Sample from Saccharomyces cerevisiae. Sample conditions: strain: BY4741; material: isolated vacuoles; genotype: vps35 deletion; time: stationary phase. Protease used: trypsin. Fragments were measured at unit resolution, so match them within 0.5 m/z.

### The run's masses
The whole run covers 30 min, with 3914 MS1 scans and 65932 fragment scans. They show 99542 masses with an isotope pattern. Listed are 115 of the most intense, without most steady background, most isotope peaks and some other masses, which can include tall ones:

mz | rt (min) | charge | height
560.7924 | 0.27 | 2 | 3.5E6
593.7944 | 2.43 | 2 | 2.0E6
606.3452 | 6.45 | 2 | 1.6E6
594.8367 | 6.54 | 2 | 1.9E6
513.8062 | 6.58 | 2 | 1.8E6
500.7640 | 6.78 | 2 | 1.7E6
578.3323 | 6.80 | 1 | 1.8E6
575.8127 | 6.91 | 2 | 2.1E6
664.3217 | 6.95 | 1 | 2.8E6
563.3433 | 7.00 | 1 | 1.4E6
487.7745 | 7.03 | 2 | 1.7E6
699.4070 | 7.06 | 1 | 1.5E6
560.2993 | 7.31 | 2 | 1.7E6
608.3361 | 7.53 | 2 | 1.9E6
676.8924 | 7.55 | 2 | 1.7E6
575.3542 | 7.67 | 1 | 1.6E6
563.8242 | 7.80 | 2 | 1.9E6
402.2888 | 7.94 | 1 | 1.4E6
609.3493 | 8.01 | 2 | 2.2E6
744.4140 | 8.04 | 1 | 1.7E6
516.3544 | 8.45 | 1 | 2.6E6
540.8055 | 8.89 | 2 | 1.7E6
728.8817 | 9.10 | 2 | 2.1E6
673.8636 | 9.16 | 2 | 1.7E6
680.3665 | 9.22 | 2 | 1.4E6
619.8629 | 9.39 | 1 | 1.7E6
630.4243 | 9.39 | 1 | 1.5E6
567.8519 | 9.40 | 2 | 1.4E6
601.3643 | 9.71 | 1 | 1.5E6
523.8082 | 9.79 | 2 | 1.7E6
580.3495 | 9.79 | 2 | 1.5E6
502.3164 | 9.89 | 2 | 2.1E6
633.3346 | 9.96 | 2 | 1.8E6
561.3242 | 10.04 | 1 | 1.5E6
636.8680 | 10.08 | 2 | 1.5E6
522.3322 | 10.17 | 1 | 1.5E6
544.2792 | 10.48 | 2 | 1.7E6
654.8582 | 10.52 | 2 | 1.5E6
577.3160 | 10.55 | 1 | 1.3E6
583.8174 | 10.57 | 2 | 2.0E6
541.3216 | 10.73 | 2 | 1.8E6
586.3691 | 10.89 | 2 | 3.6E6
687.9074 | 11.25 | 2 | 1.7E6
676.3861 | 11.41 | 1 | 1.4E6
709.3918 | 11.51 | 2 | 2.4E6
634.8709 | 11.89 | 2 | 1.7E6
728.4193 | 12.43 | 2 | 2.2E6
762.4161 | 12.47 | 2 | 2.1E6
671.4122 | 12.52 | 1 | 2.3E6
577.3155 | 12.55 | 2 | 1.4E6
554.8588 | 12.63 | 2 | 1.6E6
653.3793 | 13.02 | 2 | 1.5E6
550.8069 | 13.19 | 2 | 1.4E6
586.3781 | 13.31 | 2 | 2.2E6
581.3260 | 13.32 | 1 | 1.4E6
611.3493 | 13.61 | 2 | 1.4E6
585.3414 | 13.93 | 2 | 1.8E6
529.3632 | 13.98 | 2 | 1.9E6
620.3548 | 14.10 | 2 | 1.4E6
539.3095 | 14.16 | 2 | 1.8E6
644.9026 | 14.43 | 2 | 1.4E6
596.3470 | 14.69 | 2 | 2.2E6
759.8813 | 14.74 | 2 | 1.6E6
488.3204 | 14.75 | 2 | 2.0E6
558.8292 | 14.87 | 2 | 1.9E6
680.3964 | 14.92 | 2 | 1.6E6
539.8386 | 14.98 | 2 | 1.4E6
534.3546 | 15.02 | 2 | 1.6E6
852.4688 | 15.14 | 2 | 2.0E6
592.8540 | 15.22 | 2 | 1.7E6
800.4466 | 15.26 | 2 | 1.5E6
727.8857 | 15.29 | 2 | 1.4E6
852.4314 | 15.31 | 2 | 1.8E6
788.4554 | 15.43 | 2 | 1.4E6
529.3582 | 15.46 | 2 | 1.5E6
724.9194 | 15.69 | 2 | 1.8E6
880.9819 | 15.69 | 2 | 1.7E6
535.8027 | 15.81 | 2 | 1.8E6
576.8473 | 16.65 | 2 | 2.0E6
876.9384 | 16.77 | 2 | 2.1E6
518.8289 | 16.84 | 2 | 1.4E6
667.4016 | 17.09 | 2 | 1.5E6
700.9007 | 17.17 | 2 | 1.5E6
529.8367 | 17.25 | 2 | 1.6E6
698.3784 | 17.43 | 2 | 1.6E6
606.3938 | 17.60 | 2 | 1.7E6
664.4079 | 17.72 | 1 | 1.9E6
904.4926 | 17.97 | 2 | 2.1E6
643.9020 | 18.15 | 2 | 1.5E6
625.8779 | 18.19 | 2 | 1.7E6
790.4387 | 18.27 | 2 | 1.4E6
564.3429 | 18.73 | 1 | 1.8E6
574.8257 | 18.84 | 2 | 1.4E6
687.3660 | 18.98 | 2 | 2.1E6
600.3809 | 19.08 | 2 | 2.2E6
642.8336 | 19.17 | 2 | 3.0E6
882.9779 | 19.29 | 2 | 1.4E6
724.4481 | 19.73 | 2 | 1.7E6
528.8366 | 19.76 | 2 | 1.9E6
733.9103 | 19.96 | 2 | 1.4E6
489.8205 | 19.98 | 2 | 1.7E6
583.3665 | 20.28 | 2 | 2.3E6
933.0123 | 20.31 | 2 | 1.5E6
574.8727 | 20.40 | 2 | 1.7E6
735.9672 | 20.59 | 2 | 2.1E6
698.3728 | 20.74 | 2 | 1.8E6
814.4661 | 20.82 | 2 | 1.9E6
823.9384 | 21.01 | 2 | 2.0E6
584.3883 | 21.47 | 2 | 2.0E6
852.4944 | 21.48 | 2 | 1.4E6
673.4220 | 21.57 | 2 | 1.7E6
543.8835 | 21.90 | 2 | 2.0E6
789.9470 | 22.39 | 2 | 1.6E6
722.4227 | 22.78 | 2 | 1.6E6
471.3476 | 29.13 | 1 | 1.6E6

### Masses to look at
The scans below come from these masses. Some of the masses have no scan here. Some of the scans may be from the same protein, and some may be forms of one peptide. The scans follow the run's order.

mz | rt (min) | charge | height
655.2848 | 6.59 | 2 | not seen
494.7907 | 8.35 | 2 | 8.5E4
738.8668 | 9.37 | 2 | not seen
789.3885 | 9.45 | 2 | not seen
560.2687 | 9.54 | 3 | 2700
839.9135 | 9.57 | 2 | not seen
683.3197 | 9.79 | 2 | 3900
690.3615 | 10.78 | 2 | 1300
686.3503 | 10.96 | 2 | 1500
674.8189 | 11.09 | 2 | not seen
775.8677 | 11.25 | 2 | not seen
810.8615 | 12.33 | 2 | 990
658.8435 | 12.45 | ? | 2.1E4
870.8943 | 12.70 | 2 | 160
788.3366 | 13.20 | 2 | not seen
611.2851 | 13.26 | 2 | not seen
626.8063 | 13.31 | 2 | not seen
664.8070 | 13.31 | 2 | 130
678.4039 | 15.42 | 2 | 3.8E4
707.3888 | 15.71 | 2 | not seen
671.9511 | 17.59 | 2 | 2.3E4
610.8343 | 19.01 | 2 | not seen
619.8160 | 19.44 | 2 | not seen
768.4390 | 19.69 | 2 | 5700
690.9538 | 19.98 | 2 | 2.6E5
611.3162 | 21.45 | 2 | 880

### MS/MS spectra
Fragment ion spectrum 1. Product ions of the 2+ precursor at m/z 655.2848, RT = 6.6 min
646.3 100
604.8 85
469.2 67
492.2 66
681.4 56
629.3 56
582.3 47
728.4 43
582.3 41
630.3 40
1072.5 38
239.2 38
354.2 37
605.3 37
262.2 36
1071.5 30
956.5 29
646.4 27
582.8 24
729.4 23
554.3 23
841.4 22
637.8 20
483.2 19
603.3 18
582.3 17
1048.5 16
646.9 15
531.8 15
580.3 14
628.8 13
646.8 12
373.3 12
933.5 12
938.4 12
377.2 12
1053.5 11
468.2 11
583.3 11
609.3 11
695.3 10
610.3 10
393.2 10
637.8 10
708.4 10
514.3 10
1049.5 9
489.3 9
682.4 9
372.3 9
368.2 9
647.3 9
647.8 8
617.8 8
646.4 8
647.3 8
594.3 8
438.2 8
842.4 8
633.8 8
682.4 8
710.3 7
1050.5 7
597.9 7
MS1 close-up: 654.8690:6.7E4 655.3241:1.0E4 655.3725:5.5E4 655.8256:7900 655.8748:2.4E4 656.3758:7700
Matched peaks: 262.2 -> y2 +DK, 377.2 -> y3 +D, 492.2 -> y4 +D, 629.3 -> y5 +H, 728.4 -> y6 +V, 841.4 -> y7 +I, 956.5 -> y8 +D, 1071.5 -> y9 +D, 604.8 -> y10^2+ +H, 239.2 -> b2 +TH, 354.2 -> b3 +D, 469.2 -> b4 +D, 582.3 -> b5 +I, 681.4 -> b6 +V, 933.5 -> b8 +HD, 1048.5 -> b9 +D, 710.3 -> y6-18, 938.4 -> y8-18, 1053.5 -> y9-18, 554.3 -> a5, 646.3 -> parent-18^2+, 682.4 -> b6 isotope, 729.4 -> y6 isotope, 842.4 -> y7 isotope, 1049.5 -> b9 isotope
ID: THDDIVHDDDK
ID confidence: 99%
Runners-up: none
Protein: Protein disulfide-isomerase EUG1 (EUG1, P32474)

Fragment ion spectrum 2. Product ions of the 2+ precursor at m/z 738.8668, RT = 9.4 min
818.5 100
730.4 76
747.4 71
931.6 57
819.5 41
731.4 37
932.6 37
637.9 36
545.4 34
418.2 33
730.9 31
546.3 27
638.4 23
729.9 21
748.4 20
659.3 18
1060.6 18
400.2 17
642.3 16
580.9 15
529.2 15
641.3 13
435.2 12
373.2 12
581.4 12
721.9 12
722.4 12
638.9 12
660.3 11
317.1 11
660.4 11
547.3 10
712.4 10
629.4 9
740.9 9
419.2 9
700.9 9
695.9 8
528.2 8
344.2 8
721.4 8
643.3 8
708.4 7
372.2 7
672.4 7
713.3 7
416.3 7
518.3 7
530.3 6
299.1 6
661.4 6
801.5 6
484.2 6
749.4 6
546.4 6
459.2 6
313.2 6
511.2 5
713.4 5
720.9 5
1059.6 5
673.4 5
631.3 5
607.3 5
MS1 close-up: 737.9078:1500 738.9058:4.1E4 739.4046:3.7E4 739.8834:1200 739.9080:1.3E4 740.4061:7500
Matched peaks: 416.3 -> y3 +LRK, 545.4 -> y4 +E, 660.4 -> y5 +D, 747.4 -> y6 +S, 818.5 -> y7 +A, 931.6 -> y8 +L, 1059.6 -> y9 +Q, 580.9 -> y10^2+ +T, 637.9 -> y11^2+ +N, 317.1 -> b3 +SDN, 418.2 -> b4 +T, 546.3 -> b5 +Q, 659.3 -> b6 +L, 801.5 -> y7-17, 299.1 -> b3-18, 400.2 -> b4-18, 528.2 -> b5-18, 529.2 -> b5-17, 641.3 -> b6-18, 642.3 -> b6-17, 712.4 -> b7-18, 518.3 -> a5, 631.3 -> a6, 729.9 -> parent-18^2+, 419.2 -> b4 isotope, 661.4 -> y5 isotope, 748.4 -> y6 isotope, 819.5 -> y7 isotope, 932.6 -> y8 isotope
ID: SDNTQLASDELRK
ID confidence: 99%
Runners-up: none
Protein: Syntaxin PEP12 (PEP12, P32854)

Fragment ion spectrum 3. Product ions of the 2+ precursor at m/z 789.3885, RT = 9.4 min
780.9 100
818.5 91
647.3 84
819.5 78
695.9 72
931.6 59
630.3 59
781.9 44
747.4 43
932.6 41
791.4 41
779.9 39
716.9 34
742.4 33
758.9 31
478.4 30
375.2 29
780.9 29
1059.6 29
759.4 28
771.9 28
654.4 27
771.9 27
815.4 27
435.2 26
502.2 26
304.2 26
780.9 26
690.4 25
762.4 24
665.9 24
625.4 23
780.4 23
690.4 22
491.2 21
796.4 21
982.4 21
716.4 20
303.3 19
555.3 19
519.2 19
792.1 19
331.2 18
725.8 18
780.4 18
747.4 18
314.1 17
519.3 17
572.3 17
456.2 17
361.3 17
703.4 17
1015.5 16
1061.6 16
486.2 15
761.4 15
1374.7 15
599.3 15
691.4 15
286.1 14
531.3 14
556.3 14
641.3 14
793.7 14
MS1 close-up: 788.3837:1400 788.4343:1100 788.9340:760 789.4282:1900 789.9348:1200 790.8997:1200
Relative to scan 2, this peptide measures about 101.04 Da heavier. Recurring here: scan 2's y6, y7, y8 and y9. Shifted by that mass: scan 2's b4 to 519.2 (b5 here), b5 to 647.3 (b6 here).
Matched peaks: 303.3 -> y2 +RK, 747.4 -> y6, 818.5 -> y7 +A, 931.6 -> y8 +L, 1059.6 -> y9 +Q, 304.2 -> b3 +TSD, 519.2 -> b5 +NT, 647.3 -> b6 +Q, 716.4 -> b13^2+, 286.1 -> b3-18, 502.2 -> b5-17, 630.3 -> b6-17, 742.4 -> b7-18, 1015.5 -> b10-18, 491.2 -> a5, 780.4 -> parent-18^2+, 932.6 -> y8 isotope
ID: TSDNTQLASDELRK
ID confidence: 99%
Runners-up: none
Protein: Syntaxin PEP12 (PEP12, P32854)

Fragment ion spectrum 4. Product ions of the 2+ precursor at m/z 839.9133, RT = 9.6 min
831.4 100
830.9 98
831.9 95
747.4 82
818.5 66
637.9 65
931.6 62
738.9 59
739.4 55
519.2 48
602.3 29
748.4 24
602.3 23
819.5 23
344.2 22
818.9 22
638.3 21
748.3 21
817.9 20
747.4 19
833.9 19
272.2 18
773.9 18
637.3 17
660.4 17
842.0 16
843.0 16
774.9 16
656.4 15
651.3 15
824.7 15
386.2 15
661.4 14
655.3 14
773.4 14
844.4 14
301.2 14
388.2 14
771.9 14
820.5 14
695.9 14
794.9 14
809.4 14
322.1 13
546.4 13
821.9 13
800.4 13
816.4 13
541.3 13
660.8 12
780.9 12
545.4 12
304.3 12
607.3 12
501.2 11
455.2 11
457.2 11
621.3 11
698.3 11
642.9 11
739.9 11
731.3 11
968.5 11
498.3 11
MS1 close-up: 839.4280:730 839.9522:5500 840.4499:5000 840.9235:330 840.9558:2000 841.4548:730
Against scan 3, the neutral mass is about 101.05 Da heavier. The peaks in common include that scan's y6, y7 and y8.
Matched peaks: 545.4 -> y4, 660.4 -> y5 +D, 747.4 -> y6 +S, 818.5 -> y7 +A, 931.6 -> y8 +L, 637.9 -> y11^2+ +NTQ, 738.9 -> y13^2+ +SD, 519.2 -> b5, 800.4 -> y7-18, 272.2 -> b3-18, 501.2 -> b5-18, 602.3 -> b6-18, 731.3 -> b7-17, 844.4 -> b8-17, 830.9 -> parent-18^2+
ID: TTSDNTQLASDELRK
ID confidence: 99%
Runners-up: none
Protein: Syntaxin PEP12 (PEP12, P32854)

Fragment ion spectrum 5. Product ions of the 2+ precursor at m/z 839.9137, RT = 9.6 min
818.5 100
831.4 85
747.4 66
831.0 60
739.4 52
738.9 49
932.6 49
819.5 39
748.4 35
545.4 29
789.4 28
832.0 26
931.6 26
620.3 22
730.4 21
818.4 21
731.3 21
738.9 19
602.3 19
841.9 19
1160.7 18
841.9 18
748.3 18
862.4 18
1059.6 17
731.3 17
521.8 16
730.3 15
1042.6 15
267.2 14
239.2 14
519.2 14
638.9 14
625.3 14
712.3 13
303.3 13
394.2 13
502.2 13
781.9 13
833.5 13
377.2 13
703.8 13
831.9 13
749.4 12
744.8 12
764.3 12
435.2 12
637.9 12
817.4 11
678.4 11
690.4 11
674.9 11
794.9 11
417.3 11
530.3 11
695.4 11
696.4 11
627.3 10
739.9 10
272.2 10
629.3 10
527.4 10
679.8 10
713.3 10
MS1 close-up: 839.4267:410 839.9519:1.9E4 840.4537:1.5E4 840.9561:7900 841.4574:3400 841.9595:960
The same precursor as scan 4 and at about the same time. Recurring here: scan 4's b5, y4, y6, y7, y8, y11^2+ and y13^2+.
Matched peaks: 303.3 -> y2 +RK, 545.4 -> y4 +EL, 747.4 -> y6 +SD, 818.5 -> y7 +A, 931.6 -> y8 +L, 1059.6 -> y9 +Q, 530.3 -> y9^2+, 1160.7 -> y10 +T, 637.9 -> y11^2+ +N, 695.4 -> y12^2+ +D, 738.9 -> y13^2+ +S, 789.4 -> y14^2+ +T, 519.2 -> b5, 620.3 -> b6 +T, 932.6 -> b9 +QLA, 527.4 -> y4-18, 1042.6 -> y9-17, 272.2 -> b3-18, 502.2 -> b5-17, 602.3 -> b6-18, 730.3 -> b7-18, 377.2 -> a4, 833.5 -> a8, 831.0 -> parent-18^2+, 819.5 -> y7 isotope
ID: TTSDNTQLASDELRK
ID confidence: 99%
Runners-up: none
Protein: Syntaxin PEP12 (PEP12, P32854)

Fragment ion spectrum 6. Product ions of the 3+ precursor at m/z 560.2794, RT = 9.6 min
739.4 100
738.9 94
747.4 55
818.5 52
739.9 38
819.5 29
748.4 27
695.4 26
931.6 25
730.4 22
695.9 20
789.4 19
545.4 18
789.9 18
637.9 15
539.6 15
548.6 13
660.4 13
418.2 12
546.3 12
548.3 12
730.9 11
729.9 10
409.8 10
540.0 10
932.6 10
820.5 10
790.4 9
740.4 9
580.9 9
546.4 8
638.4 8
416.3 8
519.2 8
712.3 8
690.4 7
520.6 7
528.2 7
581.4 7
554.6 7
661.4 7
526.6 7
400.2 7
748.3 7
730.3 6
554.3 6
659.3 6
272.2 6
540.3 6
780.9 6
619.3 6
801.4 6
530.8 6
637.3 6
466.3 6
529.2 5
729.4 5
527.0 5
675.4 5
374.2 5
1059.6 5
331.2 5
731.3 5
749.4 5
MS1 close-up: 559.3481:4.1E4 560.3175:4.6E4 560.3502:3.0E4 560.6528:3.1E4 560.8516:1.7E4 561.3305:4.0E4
The same neutral mass as scan 5, in a different charge state and at about the same time. The peaks in common include that scan's y6, y7, y8, y9, y11^2+, y12^2+, y13^2+ and y14^2+.
Matched peaks: 416.3 -> y3 +LRK, 545.4 -> y4 +E, 660.4 -> y5 +D, 747.4 -> y6 +S, 374.2 -> y6^2+, 818.5 -> y7 +A, 409.8 -> y7^2+, 931.6 -> y8 +L, 466.3 -> y8^2+, 1059.6 -> y9 +Q, 580.9 -> y10^2+ +T, 637.9 -> y11^2+ +N, 695.4 -> y12^2+ +D, 738.9 -> y13^2+ +S, 789.4 -> y14^2+ +T, 519.2 -> b5, 729.4 -> y6-18, 801.4 -> y7-17, 729.9 -> y13-18^2+, 272.2 -> b3-18, 661.4 -> y5 isotope, 819.5 -> y7 isotope
ID: TTSDNTQLASDELRK
ID confidence: 99%
Runners-up: none
Protein: Syntaxin PEP12 (PEP12, P32854)

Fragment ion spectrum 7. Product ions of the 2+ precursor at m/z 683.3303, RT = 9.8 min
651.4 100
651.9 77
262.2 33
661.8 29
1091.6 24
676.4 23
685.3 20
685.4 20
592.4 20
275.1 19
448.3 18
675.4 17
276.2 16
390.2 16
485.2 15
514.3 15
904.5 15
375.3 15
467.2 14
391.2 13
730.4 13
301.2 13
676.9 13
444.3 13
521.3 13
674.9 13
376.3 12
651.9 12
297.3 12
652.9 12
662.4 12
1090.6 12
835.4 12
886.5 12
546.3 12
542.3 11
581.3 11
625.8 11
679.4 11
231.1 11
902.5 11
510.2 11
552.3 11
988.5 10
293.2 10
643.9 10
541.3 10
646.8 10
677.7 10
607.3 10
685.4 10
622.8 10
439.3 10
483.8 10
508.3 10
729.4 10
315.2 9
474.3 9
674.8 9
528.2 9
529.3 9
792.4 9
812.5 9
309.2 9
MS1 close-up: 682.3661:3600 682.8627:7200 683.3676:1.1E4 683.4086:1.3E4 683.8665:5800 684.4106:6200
Matched peaks: 262.2 -> y2 +DK, 375.3 -> y3 +L, 662.4 -> y6 +EAS, 904.5 -> y8 +IE, 1090.6 -> y10 +DA, 276.2 -> b2 +KM[Oxidation], 391.2 -> b3 +D, 444.3 -> b4-18 or y4-18, 886.5 -> y8-18 or b8-18
ID: KM[Oxidation]DAIEEASLDK
ID confidence: 90%
Runners-up: none
Protein: Syntaxin PEP12 (PEP12, P32854)

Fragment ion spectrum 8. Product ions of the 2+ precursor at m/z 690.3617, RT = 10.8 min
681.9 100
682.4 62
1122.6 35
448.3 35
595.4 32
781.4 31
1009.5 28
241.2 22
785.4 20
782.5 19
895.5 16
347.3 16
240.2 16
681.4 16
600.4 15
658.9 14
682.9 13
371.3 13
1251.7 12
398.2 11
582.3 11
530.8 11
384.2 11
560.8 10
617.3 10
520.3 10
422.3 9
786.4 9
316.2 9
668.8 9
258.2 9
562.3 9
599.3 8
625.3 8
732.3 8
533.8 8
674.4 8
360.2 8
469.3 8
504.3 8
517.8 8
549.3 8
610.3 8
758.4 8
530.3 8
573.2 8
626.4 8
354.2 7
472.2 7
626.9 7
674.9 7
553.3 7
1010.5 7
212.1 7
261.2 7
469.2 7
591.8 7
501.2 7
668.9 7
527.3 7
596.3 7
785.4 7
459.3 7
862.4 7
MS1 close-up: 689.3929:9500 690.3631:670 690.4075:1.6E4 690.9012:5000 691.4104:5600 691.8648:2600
Matched peaks: 347.3 -> y3 +SIK, 448.3 -> y4 +T, 595.4 -> y5 +F, 781.4 -> y7 +GE, 895.5 -> y8 +N, 1009.5 -> y9 +N, 1122.6 -> y10 +I, 1251.7 -> y11 +E, 258.2 -> b2 +KE, 371.3 -> b3 +I, 599.3 -> b5 +NN, 785.4 -> b7 +GE, 560.8 -> b10^2+ +FTS, 240.2 -> b2-18, 241.2 -> b2-17, 354.2 -> b3-17, 582.3 -> b5-17, 617.3 -> b11^2+ or y11-18^2+, 681.4 -> parent-18^2+, 596.3 -> y5 isotope, 782.5 -> y7 isotope, 1010.5 -> y9 isotope
ID: KEINNGEFTSIK
ID confidence: 99%
Runners-up: none
Protein: Aspartyl aminopeptidase 4 (APE4, P38821)

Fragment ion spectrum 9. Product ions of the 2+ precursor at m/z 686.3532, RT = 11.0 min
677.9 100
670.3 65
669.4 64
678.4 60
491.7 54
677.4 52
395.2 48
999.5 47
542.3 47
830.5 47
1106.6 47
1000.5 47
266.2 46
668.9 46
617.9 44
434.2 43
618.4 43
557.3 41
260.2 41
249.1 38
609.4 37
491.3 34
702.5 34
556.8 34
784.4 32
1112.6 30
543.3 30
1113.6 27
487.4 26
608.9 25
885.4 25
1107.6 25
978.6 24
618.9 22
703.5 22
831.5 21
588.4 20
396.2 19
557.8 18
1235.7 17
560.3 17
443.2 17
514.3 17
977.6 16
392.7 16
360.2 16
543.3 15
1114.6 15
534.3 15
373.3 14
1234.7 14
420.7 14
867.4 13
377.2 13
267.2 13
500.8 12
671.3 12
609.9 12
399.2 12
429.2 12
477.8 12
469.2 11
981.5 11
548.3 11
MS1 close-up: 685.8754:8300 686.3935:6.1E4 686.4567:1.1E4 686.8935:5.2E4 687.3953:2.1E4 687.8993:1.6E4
Matched peaks: 260.2 -> y2 +IK, 373.3 -> y3 +I, 487.4 -> y4 +N, 588.4 -> y5 +T, 702.5 -> y6 +N, 830.5 -> y7 +Q, 977.6 -> y8 +F, 1106.6 -> y9 +E, 1234.7 -> y10 +Q, 617.9 -> y10^2+, 266.2 -> b2 +HQ, 395.2 -> b3 +E, 542.3 -> b4 +F, 670.3 -> b5 +Q, 784.4 -> b6 +N, 392.7 -> b6^2+, 885.4 -> b7 +T, 443.2 -> b7^2+, 999.5 -> b8 +N, 1112.6 -> b9 +I, 556.8 -> b9^2+, 249.1 -> b2-17, 377.2 -> b3-18, 867.4 -> b7-18, 981.5 -> b8-18, 514.3 -> a4, 677.4 -> parent-18^2+, 671.3 -> b5 isotope, 831.5 -> y7 isotope, 1107.6 -> y9 isotope
ID: HQEFQNTNIIK
ID confidence: 99%
Runners-up: none
Protein: Golgi apparatus membrane protein TVP18 (TVP18, Q04767)

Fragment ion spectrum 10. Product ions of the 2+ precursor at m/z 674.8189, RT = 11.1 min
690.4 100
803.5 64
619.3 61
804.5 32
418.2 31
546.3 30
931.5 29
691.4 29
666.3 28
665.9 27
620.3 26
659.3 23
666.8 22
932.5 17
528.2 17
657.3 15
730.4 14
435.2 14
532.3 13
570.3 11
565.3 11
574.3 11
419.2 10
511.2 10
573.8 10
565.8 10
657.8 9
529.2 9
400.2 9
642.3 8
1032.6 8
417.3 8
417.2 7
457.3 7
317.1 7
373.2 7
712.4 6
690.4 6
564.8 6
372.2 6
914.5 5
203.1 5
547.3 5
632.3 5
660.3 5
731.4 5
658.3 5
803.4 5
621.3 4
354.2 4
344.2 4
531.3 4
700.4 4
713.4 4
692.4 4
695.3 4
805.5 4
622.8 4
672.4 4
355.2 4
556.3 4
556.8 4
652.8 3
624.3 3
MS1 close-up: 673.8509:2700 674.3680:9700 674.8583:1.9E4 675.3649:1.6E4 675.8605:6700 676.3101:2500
Relative to scan 2, the neutral mass is about 128.10 Da lighter. The peaks in common include that scan's b3, b4, b5 and b6. Shifted by that mass: scan 2's y4 to 417.3 (y3 here), y5 to 532.3 (y4 here), y6 to 619.3 (y5 here), y7 to 690.4 (y6 here), y8 to 803.5 (y7 here).
Matched peaks: 417.3 -> y3 +ELR, 532.3 -> y4 +D, 619.3 -> y5 +S, 690.4 -> y6 +A, 803.5 -> y7 +L, 931.5 -> y8 +Q, 1032.6 -> y9 +T, 573.8 -> y10^2+ +N, 203.1 -> b2 +SD, 317.1 -> b3 +N, 418.2 -> b4 +T, 546.3 -> b5 +Q, 659.3 -> b6 +L, 730.4 -> b7 +A, 672.4 -> y6-18, 400.2 -> b4-18, 528.2 -> b5-18, 642.3 -> b6-17, 712.4 -> b7-18, 665.9 -> parent-18^2+, 419.2 -> b4 isotope, 547.3 -> b5 isotope, 620.3 -> y5 isotope, 660.3 -> b6 isotope, 691.4 -> y6 isotope, 731.4 -> b7 isotope, 804.5 -> y7 isotope
ID: SDNTQLASDELR
ID confidence: 99%
Runners-up: none
Protein: Syntaxin PEP12 (PEP12, P32854)

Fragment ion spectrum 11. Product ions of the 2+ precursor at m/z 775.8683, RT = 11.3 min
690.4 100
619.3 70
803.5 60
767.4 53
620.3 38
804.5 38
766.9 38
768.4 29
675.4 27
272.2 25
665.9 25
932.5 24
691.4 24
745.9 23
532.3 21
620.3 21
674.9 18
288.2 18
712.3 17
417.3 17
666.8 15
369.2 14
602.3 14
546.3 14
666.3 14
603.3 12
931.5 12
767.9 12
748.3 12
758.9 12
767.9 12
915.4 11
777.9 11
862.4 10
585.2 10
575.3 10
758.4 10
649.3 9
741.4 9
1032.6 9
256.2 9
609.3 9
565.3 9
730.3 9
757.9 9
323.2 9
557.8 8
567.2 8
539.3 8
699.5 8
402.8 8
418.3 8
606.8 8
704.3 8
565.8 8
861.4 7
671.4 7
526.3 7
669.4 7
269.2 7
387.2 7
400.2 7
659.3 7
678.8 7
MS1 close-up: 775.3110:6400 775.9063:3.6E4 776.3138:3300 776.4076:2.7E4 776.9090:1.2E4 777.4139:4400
Compared with scan 4, the neutral mass is about 128.09 Da lighter. Moved by the same mass: that scan's y4 to 417.3 (y3 here), y5 to 532.3 (y4 here), y6 to 619.3 (y5 here), y7 to 690.4 (y6 here), y8 to 803.5 (y7 here).
Matched peaks: 288.2 -> y2 +LR, 417.3 -> y3 +E, 532.3 -> y4 +D, 619.3 -> y5 +S, 690.4 -> y6 +A, 803.5 -> y7 +L, 931.5 -> y8 +Q, 1032.6 -> y9 +T, 674.9 -> y12^2+ +SDN, 748.3 -> b7, 861.4 -> b8 +L, 932.5 -> b9 +A, 400.2 -> y3-17, 272.2 -> b3-18, 387.2 -> b4-18, 730.3 -> b7-18, 915.4 -> b9-17, 602.3 -> b6-18 or y5-17, 766.9 -> parent-18^2+, 691.4 -> y6 isotope, 804.5 -> y7 isotope
ID: TTSDNTQLASDELR
ID confidence: 99%
Runners-up: none
Protein: Syntaxin PEP12 (PEP12, P32854)

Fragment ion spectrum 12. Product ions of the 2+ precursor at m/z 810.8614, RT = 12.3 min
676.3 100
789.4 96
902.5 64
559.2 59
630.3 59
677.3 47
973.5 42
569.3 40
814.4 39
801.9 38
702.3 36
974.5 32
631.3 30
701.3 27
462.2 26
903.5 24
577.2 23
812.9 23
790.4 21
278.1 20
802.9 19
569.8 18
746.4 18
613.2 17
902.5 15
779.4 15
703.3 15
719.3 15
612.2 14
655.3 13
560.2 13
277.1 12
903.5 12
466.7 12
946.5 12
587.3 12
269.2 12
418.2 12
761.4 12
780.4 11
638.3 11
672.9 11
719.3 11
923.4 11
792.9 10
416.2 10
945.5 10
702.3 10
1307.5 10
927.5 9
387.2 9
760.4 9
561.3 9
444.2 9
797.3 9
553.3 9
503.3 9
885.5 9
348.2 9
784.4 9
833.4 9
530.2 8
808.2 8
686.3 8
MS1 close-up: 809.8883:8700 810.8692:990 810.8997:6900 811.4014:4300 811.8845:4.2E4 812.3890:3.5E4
Matched peaks: 561.3 -> y4, 676.3 -> y5 +D, 789.4 -> y6 +L, 902.5 -> y7 +L, 973.5 -> y8 +A, 672.9 -> y12^2+, 746.4 -> y13^2+ +M[Oxidation], 277.1 -> b2 +EM[Oxidation], 348.2 -> b3 +A, 462.2 -> b4 +N, 577.2 -> b5 +D, 719.3 -> b7 +AA, 945.5 -> b9 +LL, 885.5 -> y7-17, 444.2 -> b4-18, 559.2 -> b5-18, 630.3 -> b6-18, 701.3 -> b7-18, 702.3 -> b7-17, 814.4 -> b8-18, 927.5 -> b9-18, 801.9 -> parent-18^2+, 677.3 -> y5 isotope, 790.4 -> y6 isotope, 974.5 -> y8 isotope
ID: EM[Oxidation]ANDAALLDEEQR
ID confidence: 99%
Runners-up: none
Protein: Syntaxin PEP12 (PEP12, P32854)

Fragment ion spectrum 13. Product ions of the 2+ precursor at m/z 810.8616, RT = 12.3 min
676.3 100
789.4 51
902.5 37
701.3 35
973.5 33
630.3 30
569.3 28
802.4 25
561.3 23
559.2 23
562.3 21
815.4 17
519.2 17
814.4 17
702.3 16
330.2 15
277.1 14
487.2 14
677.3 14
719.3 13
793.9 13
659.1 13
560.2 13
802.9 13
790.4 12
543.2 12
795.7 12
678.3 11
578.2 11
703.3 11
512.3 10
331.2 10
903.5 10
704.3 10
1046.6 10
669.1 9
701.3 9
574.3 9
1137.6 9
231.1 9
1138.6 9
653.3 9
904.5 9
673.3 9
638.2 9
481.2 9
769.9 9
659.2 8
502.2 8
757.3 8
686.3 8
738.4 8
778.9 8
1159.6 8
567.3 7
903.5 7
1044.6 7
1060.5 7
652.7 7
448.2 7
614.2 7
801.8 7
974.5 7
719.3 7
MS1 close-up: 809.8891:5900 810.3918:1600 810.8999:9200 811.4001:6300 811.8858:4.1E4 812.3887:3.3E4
The same precursor as scan 12 and at about the same time. Shared peaks include that scan's b2, b7, y4, y5, y6, y7 and y8.
Matched peaks: 561.3 -> y4, 676.3 -> y5 +D, 789.4 -> y6 +L, 902.5 -> y7 +L, 973.5 -> y8 +A, 487.2 -> y8^2+, 1044.6 -> y9 +A, 1159.6 -> y10 +D, 277.1 -> b2 +EM[Oxidation], 719.3 -> b7, 1060.5 -> b10 +LLD, 330.2 -> b3-18, 559.2 -> b5-18, 630.3 -> b6-18, 701.3 -> b7-18, 814.4 -> b8-18, 815.4 -> b8-17, 801.8 -> parent-18^2+, 677.3 -> y5 isotope, 790.4 -> y6 isotope, 903.5 -> y7 isotope, 974.5 -> y8 isotope
ID: EM[Oxidation]ANDAALLDEEQR
ID confidence: 99%
Runners-up: none
Protein: Syntaxin PEP12 (PEP12, P32854)

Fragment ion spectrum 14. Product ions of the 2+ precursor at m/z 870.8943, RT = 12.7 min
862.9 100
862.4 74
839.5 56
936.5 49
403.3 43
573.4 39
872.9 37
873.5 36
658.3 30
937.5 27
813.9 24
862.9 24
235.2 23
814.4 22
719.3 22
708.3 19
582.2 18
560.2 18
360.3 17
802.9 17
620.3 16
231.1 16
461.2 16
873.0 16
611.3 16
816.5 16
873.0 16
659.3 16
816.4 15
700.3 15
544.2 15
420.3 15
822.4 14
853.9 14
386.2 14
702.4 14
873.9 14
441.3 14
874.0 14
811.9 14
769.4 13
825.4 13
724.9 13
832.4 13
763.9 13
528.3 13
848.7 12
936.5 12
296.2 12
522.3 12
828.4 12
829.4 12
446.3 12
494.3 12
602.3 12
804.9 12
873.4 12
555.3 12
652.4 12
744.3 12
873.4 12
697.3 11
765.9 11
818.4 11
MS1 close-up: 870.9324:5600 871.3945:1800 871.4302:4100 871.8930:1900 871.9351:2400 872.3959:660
Matched peaks: 403.3 -> y3 +VRE, 573.4 -> y5 +AV, 702.4 -> y6 +E, 839.5 -> y7 +H, 420.3 -> y7^2+, 936.5 -> y8 +P, 813.9 -> y14^2+, 658.3 -> b6, 386.2 -> y3-17, 555.3 -> y5-18, 296.2 -> b3-17, 659.3 -> b6 isotope, 937.5 -> y8 isotope
ID: NPTDDDFPHEAVVRE
ID confidence: 99%
Runners-up: none
Protein: Golgi apparatus membrane protein TVP18 (TVP18, Q04767)

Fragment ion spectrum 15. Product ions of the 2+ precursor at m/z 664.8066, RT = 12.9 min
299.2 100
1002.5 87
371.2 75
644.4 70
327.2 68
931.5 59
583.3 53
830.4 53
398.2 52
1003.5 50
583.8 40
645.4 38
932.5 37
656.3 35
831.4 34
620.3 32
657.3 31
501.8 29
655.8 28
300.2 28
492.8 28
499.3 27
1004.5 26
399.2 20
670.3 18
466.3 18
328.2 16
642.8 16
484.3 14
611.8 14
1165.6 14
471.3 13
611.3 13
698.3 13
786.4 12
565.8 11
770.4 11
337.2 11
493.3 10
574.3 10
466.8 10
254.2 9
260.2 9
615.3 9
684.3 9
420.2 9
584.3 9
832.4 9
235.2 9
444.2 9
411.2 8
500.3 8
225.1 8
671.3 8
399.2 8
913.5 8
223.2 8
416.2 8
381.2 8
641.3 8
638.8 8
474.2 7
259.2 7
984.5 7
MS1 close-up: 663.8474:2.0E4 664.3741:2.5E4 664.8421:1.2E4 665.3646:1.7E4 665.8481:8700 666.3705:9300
Matched peaks: 371.2 -> y3 +HSK, 484.3 -> y4 +I, 644.4 -> y5 +C[Carbamidomethyl], 830.4 -> y6 +W, 931.5 -> y7 +T, 1002.5 -> y8 +A, 501.8 -> y8^2+, 1165.6 -> y9 +Y, 583.3 -> y9^2+, 327.2 -> b2 +YY, 398.2 -> b3 +A, 499.3 -> b4 +T, 913.5 -> y7-18, 984.5 -> y8-18, 381.2 -> b3-17, 299.2 -> a2, 471.3 -> a4, 466.3 -> y4-18 or y7^2+, 655.8 -> parent-18^2+, 399.2 -> b3 isotope, 500.3 -> b4 isotope, 645.4 -> y5 isotope, 831.4 -> y6 isotope, 932.5 -> y7 isotope, 1003.5 -> y8 isotope
ID: YYATWC[Carbamidomethyl]IHSK
ID confidence: 99%
Runners-up: none
Protein: Protein disulfide-isomerase EUG1 (EUG1, P32474)

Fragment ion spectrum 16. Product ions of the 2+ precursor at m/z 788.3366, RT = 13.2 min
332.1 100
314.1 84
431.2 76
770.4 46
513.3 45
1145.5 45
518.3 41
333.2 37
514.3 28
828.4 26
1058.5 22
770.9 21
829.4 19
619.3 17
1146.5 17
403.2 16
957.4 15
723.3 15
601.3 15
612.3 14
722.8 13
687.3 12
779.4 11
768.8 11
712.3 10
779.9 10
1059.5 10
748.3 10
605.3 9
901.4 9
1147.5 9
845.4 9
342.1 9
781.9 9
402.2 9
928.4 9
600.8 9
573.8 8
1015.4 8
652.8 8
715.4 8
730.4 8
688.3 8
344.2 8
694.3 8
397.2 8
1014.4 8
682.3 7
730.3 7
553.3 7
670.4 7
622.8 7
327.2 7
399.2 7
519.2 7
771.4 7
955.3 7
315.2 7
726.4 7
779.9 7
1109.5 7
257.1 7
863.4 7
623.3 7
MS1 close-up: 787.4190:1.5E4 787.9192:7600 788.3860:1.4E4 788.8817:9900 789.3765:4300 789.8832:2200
Matched peaks: 513.3 -> y4, 612.3 -> y5 +V, 828.4 -> y7 +DT, 957.4 -> y8 +E, 1058.5 -> y9 +T, 1145.5 -> y10 +S, 622.8 -> y11^2+ +V, 687.3 -> y12^2+ +E, 332.1 -> b3 +DSE, 431.2 -> b4 +V, 518.3 -> b5 +S, 619.3 -> b6 +T, 748.3 -> b7 +E, 863.4 -> b8 +D, 600.8 -> b11^2+ +TVH, 722.8 -> b13^2+ +DE, 314.1 -> b3-18, 601.3 -> b6-18, 730.4 -> b7-18, 845.4 -> b8-18, 403.2 -> a4, 779.4 -> parent-18^2+, 519.2 -> b5 isotope, 1059.5 -> y9 isotope, 1146.5 -> y10 isotope
ID: DSEVSTEDTVHDEL
ID confidence: 99%
Runners-up: none
Protein: Protein disulfide-isomerase EUG1 (EUG1, P32474)

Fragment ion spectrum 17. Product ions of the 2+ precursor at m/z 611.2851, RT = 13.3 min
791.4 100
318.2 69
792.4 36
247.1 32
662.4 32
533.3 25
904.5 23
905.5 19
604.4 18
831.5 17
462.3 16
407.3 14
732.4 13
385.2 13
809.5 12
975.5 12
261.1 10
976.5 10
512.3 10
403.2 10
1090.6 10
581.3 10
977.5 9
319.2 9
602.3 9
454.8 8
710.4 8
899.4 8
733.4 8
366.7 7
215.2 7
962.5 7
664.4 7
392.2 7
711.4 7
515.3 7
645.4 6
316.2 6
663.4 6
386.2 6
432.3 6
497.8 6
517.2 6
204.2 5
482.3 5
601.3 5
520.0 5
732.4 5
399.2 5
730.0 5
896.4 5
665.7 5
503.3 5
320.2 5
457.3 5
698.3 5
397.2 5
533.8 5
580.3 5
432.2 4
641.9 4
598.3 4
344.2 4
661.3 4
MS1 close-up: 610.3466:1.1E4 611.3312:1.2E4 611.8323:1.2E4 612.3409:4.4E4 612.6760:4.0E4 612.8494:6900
Relative to scan 7, this peptide measures about 144.09 Da lighter. Shared peaks include that scan's y6, y8 and y10. Moved by the same mass: that scan's b3 to 247.1 (b2 here).
Matched peaks: 462.3 -> y4, 533.3 -> y5 +A, 662.4 -> y6 +E, 791.4 -> y7 +E, 904.5 -> y8 +I, 975.5 -> y9 +A, 1090.6 -> y10 +D, 247.1 -> b2 +MD, 318.2 -> b3 +A, 515.3 -> y5-18, 645.4 -> y6-17, 403.2 -> a4, 661.3 -> a6, 732.4 -> a7, 602.3 -> parent-18^2+, 663.4 -> y6 isotope, 792.4 -> y7 isotope
ID: MDAIEEASLDK
ID confidence: 99%
Runners-up: none
Protein: Syntaxin PEP12 (PEP12, P32854)

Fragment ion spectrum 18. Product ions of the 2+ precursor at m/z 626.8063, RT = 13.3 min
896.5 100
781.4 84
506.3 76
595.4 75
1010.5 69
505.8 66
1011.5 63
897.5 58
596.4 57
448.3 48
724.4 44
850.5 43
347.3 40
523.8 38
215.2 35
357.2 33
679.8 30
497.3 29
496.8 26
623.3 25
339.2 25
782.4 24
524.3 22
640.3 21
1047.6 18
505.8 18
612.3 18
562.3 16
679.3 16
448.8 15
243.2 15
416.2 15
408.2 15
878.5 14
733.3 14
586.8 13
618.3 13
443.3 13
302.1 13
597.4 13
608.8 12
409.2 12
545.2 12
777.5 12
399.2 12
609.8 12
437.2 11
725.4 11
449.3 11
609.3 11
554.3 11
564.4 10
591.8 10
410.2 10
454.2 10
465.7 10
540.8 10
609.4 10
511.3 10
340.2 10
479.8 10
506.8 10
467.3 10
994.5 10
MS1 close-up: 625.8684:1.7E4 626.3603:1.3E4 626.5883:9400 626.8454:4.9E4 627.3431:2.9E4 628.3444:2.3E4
Relative to scan 8, the neutral mass is about 127.11 Da lighter. Recurring here: scan 8's y3, y4, y5 and y7.
Matched peaks: 347.3 -> y3 +SIK, 448.3 -> y4 +T, 595.4 -> y5 +F, 724.4 -> y6 +E, 781.4 -> y7 +G, 896.5 -> y8 +N[Deamidated], 448.8 -> y8^2+, 1010.5 -> y9 +N, 505.8 -> y9^2+, 562.3 -> y10^2+ +I, 243.2 -> b2 +EI, 357.2 -> b3 +N, 339.2 -> b3-18, 454.2 -> b4-18, 511.3 -> b5-18, 640.3 -> b6-18, 215.2 -> a2, 878.5 -> y8-18 or a8, 725.4 -> y6 isotope, 782.4 -> y7 isotope, 897.5 -> y8 isotope
ID: EINN[Deamidated]GEFTSIK
ID confidence: 98%
Runners-up: none
Protein: Aspartyl aminopeptidase 4 (APE4, P38821)

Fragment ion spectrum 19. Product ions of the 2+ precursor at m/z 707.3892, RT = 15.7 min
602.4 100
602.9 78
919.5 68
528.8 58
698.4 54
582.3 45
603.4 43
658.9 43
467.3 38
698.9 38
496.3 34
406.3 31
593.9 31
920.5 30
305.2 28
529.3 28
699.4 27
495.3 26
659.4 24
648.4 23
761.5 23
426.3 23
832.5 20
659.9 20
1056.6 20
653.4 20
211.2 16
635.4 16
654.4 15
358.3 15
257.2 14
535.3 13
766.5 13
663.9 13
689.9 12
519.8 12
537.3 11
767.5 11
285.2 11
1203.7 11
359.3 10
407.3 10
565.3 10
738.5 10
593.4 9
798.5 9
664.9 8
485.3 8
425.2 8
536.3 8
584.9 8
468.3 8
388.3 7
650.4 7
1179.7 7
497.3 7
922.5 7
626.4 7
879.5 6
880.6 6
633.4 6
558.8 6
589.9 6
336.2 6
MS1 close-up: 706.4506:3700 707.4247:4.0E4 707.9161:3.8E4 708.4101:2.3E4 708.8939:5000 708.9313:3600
Matched peaks: 305.2 -> y3 +SAK, 406.3 -> y4 +T, 535.3 -> y5 +E, 648.4 -> y6 +L, 761.5 -> y7 +I, 832.5 -> y8 +A, 919.5 -> y9 +S, 1056.6 -> y10 +H, 528.8 -> y10^2+, 1203.7 -> y11 +F, 602.4 -> y11^2+, 658.9 -> y12^2+ +L, 211.2 -> b2 +PL, 358.3 -> b3 +F, 495.3 -> b4 +H, 582.3 -> b5 +S, 653.4 -> b6 +A, 766.5 -> b7 +I, 879.5 -> b8 +L, 388.3 -> y4-18, 565.3 -> b5-17, 635.4 -> b6-18, 1179.7 -> b11-17, 589.9 -> b11-18^2+, 467.3 -> a4, 738.5 -> a7, 698.4 -> parent-18^2+, 407.3 -> y4 isotope, 920.5 -> y9 isotope
ID: PLFHSAILETSAK
ID confidence: 99%
Runners-up: none
Protein: Aspartyl aminopeptidase 4 (APE4, P38821)

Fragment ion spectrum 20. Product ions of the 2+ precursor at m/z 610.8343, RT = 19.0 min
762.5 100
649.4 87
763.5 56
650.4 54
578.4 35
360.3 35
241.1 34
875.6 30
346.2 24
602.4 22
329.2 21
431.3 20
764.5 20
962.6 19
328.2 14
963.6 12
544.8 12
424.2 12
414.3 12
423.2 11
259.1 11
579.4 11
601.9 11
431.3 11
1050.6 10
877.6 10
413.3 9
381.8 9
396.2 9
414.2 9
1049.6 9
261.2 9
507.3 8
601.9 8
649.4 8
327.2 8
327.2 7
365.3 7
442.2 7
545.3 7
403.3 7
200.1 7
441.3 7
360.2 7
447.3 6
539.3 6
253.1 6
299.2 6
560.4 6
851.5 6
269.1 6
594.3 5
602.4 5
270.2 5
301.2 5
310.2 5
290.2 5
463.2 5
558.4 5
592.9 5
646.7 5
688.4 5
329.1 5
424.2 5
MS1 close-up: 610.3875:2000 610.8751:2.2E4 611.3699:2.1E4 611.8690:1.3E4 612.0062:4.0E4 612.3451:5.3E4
Matched peaks: 261.2 -> y3 +GGK, 360.3 -> y4 +V, 431.3 -> y5 +A, 578.4 -> y6 +F, 649.4 -> y7 +A, 762.5 -> y8 +I, 381.8 -> y8^2+, 875.6 -> y9 +I, 962.6 -> y10 +S, 1049.6 -> y11 +S, 259.1 -> b3 +NGS, 346.2 -> b4 +S, 413.3 -> y5-18, 414.3 -> y5-17, 560.4 -> y6-18, 544.8 -> y12-18^2+, 241.1 -> b3-18, 328.2 -> b4-18, 329.2 -> b4-17, 441.3 -> b5-18, 442.2 -> b5-17, 601.9 -> parent-18^2+, 579.4 -> y6 isotope, 763.5 -> y8 isotope, 963.6 -> y10 isotope
ID: NGSSIIAFAVGGK
ID confidence: 99%
Runners-up: none
Protein: Aspartyl aminopeptidase 4 (APE4, P38821)

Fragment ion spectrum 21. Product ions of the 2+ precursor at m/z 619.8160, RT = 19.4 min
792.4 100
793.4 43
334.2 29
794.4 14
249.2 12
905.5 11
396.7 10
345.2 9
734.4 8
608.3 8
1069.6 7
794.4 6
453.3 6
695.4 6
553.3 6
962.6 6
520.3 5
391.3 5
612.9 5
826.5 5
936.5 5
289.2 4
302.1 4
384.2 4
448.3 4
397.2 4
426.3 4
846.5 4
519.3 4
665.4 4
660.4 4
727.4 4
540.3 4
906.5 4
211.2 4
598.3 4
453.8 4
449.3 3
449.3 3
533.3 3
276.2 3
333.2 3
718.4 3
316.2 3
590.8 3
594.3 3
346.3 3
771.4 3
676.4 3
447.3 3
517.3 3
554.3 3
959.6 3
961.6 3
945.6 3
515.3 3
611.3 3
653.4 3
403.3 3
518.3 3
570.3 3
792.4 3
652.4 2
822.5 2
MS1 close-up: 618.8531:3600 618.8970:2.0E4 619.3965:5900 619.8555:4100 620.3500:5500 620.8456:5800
Matched peaks: 448.3 -> y4, 608.3 -> y5 +C[Carbamidomethyl], 695.4 -> y6 +S, 792.4 -> y7 +P, 396.7 -> y7^2+, 905.5 -> y8 +L, 334.2 -> b3 +GLY, 447.3 -> b4 +L, 961.6 -> b9, 316.2 -> b3-18, 793.4 -> y7 isotope, 906.5 -> y8 isotope
ID: GLYLPSC[Carbamidomethyl]LGMK
ID confidence: 99%
Runners-up: none
Protein: 3,2-trans-enoyl-CoA isomerase (ECI1, Q05871)

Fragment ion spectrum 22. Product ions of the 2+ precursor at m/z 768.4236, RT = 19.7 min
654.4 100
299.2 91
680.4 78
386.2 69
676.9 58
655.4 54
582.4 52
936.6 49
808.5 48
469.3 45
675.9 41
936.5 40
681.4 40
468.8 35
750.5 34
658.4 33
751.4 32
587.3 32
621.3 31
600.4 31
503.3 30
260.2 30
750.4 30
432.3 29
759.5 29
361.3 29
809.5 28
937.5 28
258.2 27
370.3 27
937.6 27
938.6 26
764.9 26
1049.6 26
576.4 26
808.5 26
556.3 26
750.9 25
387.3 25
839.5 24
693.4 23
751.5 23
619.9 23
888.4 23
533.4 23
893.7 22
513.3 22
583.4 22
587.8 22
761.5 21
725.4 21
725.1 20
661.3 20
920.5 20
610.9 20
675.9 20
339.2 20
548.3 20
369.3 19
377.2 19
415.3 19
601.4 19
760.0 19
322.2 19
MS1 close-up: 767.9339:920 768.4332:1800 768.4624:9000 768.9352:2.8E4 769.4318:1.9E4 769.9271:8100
Matched peaks: 260.2 -> y2 +LK, 361.3 -> y3 +T, 432.3 -> y4 +A, 533.4 -> y5 +T, 680.4 -> y6 +F, 808.5 -> y7 +Q, 936.6 -> y8 +Q, 468.8 -> y8^2+, 1049.6 -> y9 +L, 675.9 -> y12^2+ +IST, 299.2 -> b3 +GQI, 386.2 -> b4 +S, 600.4 -> b6 +TL, 415.3 -> y4-17, 369.3 -> b4-17, 582.4 -> b6-18, 839.5 -> b8-17, 759.5 -> parent-18^2+, 387.3 -> b4 isotope, 681.4 -> y6 isotope, 809.5 -> y7 isotope, 937.5 -> y8 isotope
ID: GQISTLQQFTATLK
ID confidence: 99%
Runners-up: none
Protein: Syntaxin PEP12 (PEP12, P32854)

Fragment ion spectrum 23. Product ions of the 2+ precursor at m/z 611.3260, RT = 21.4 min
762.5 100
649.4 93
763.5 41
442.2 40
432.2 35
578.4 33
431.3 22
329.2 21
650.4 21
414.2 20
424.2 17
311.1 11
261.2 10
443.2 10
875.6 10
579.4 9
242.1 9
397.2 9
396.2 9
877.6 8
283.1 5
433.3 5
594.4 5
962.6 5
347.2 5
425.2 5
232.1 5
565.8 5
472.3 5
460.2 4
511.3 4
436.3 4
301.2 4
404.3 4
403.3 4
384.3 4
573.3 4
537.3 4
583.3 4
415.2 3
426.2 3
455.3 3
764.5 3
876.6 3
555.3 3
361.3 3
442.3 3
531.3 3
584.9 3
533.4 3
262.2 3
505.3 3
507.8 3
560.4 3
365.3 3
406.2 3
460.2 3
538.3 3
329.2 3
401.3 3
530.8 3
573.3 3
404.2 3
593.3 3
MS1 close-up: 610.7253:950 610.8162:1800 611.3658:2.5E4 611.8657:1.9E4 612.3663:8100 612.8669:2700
Compared with scan 20, the neutral mass is about 0.98 Da heavier. The peaks in common include that scan's y3, y5, y6, y7, y8, y9 and y10.
Matched peaks: 261.2 -> y3 +GGK, 431.3 -> y5 +AV, 578.4 -> y6 +F, 649.4 -> y7 +A, 762.5 -> y8 +I, 875.6 -> y9 +I, 962.6 -> y10 +S, 347.2 -> b4, 460.2 -> b5 +I, 573.3 -> b6 +I, 414.2 -> y5-17, 560.4 -> y6-18, 242.1 -> b3-18, 329.2 -> b4-18, 442.2 -> b5-18, 555.3 -> b6-18, 232.1 -> a3, 432.2 -> a5, 415.2 -> y5-17 isotope, 579.4 -> y6 isotope, 650.4 -> y7 isotope, 763.5 -> y8 isotope, 876.6 -> y9 isotope
ID: N[Deamidated]GSSIIAFAVGGK
ID confidence: 98%
Runners-up: none
Protein: Aspartyl aminopeptidase 4 (APE4, P38821)

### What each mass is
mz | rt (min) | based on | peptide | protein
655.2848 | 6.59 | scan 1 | THDDIVHDDDK | EUG1
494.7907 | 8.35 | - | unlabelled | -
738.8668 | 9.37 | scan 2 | SDNTQLASDELRK | PEP12
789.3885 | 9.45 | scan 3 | TSDNTQLASDELRK | PEP12
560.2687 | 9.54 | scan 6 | TTSDNTQLASDELRK | PEP12
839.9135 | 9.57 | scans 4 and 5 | TTSDNTQLASDELRK | PEP12
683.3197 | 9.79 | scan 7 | KM[Oxidation]DAIEEASLDK | PEP12
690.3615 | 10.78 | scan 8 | KEINNGEFTSIK | APE4
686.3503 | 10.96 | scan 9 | HQEFQNTNIIK | TVP18
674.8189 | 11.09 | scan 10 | SDNTQLASDELR | PEP12
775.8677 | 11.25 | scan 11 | TTSDNTQLASDELR | PEP12
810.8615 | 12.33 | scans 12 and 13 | EM[Oxidation]ANDAALLDEEQR | PEP12
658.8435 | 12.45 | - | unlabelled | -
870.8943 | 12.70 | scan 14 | NPTDDDFPHEAVVRE | TVP18
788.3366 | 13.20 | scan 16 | DSEVSTEDTVHDEL | EUG1
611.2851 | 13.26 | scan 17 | MDAIEEASLDK | PEP12
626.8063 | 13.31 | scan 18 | EINN[Deamidated]GEFTSIK | APE4
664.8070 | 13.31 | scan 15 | YYATWC[Carbamidomethyl]IHSK | EUG1
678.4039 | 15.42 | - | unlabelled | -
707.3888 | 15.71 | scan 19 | PLFHSAILETSAK | APE4
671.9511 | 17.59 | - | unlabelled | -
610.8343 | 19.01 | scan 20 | NGSSIIAFAVGGK | APE4
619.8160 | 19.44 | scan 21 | GLYLPSC[Carbamidomethyl]LGMK | ECI1
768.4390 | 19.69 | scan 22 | GQISTLQQFTATLK | PEP12
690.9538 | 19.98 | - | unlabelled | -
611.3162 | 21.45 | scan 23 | N[Deamidated]GSSIIAFAVGGK | APE4

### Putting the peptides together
- Scans 1, 15 and 16: 3 peptides of Protein disulfide-isomerase EUG1 (EUG1, P32474). These scans cover residues 384-394, 400-409 and 504-517 of its 517 residues.
- Scans 2, 3, 4, 5, 6, 7, 10, 11, 12, 13, 17 and 22: 9 peptides of Syntaxin PEP12 (PEP12, P32854). These scans cover residues 42-55, 95-106, 152-165 and 242-256 of its 288 residues.
- Scans 8, 18, 19, 20 and 23: 4 peptides of Aspartyl aminopeptidase 4 (APE4, P38821). These scans cover residues 72-84, 207-218 and 343-355 of its 490 residues.
- Scans 9 and 14: 2 peptides of Golgi apparatus membrane protein TVP18 (TVP18, Q04767). These scans cover residues 140-165 of its 167 residues.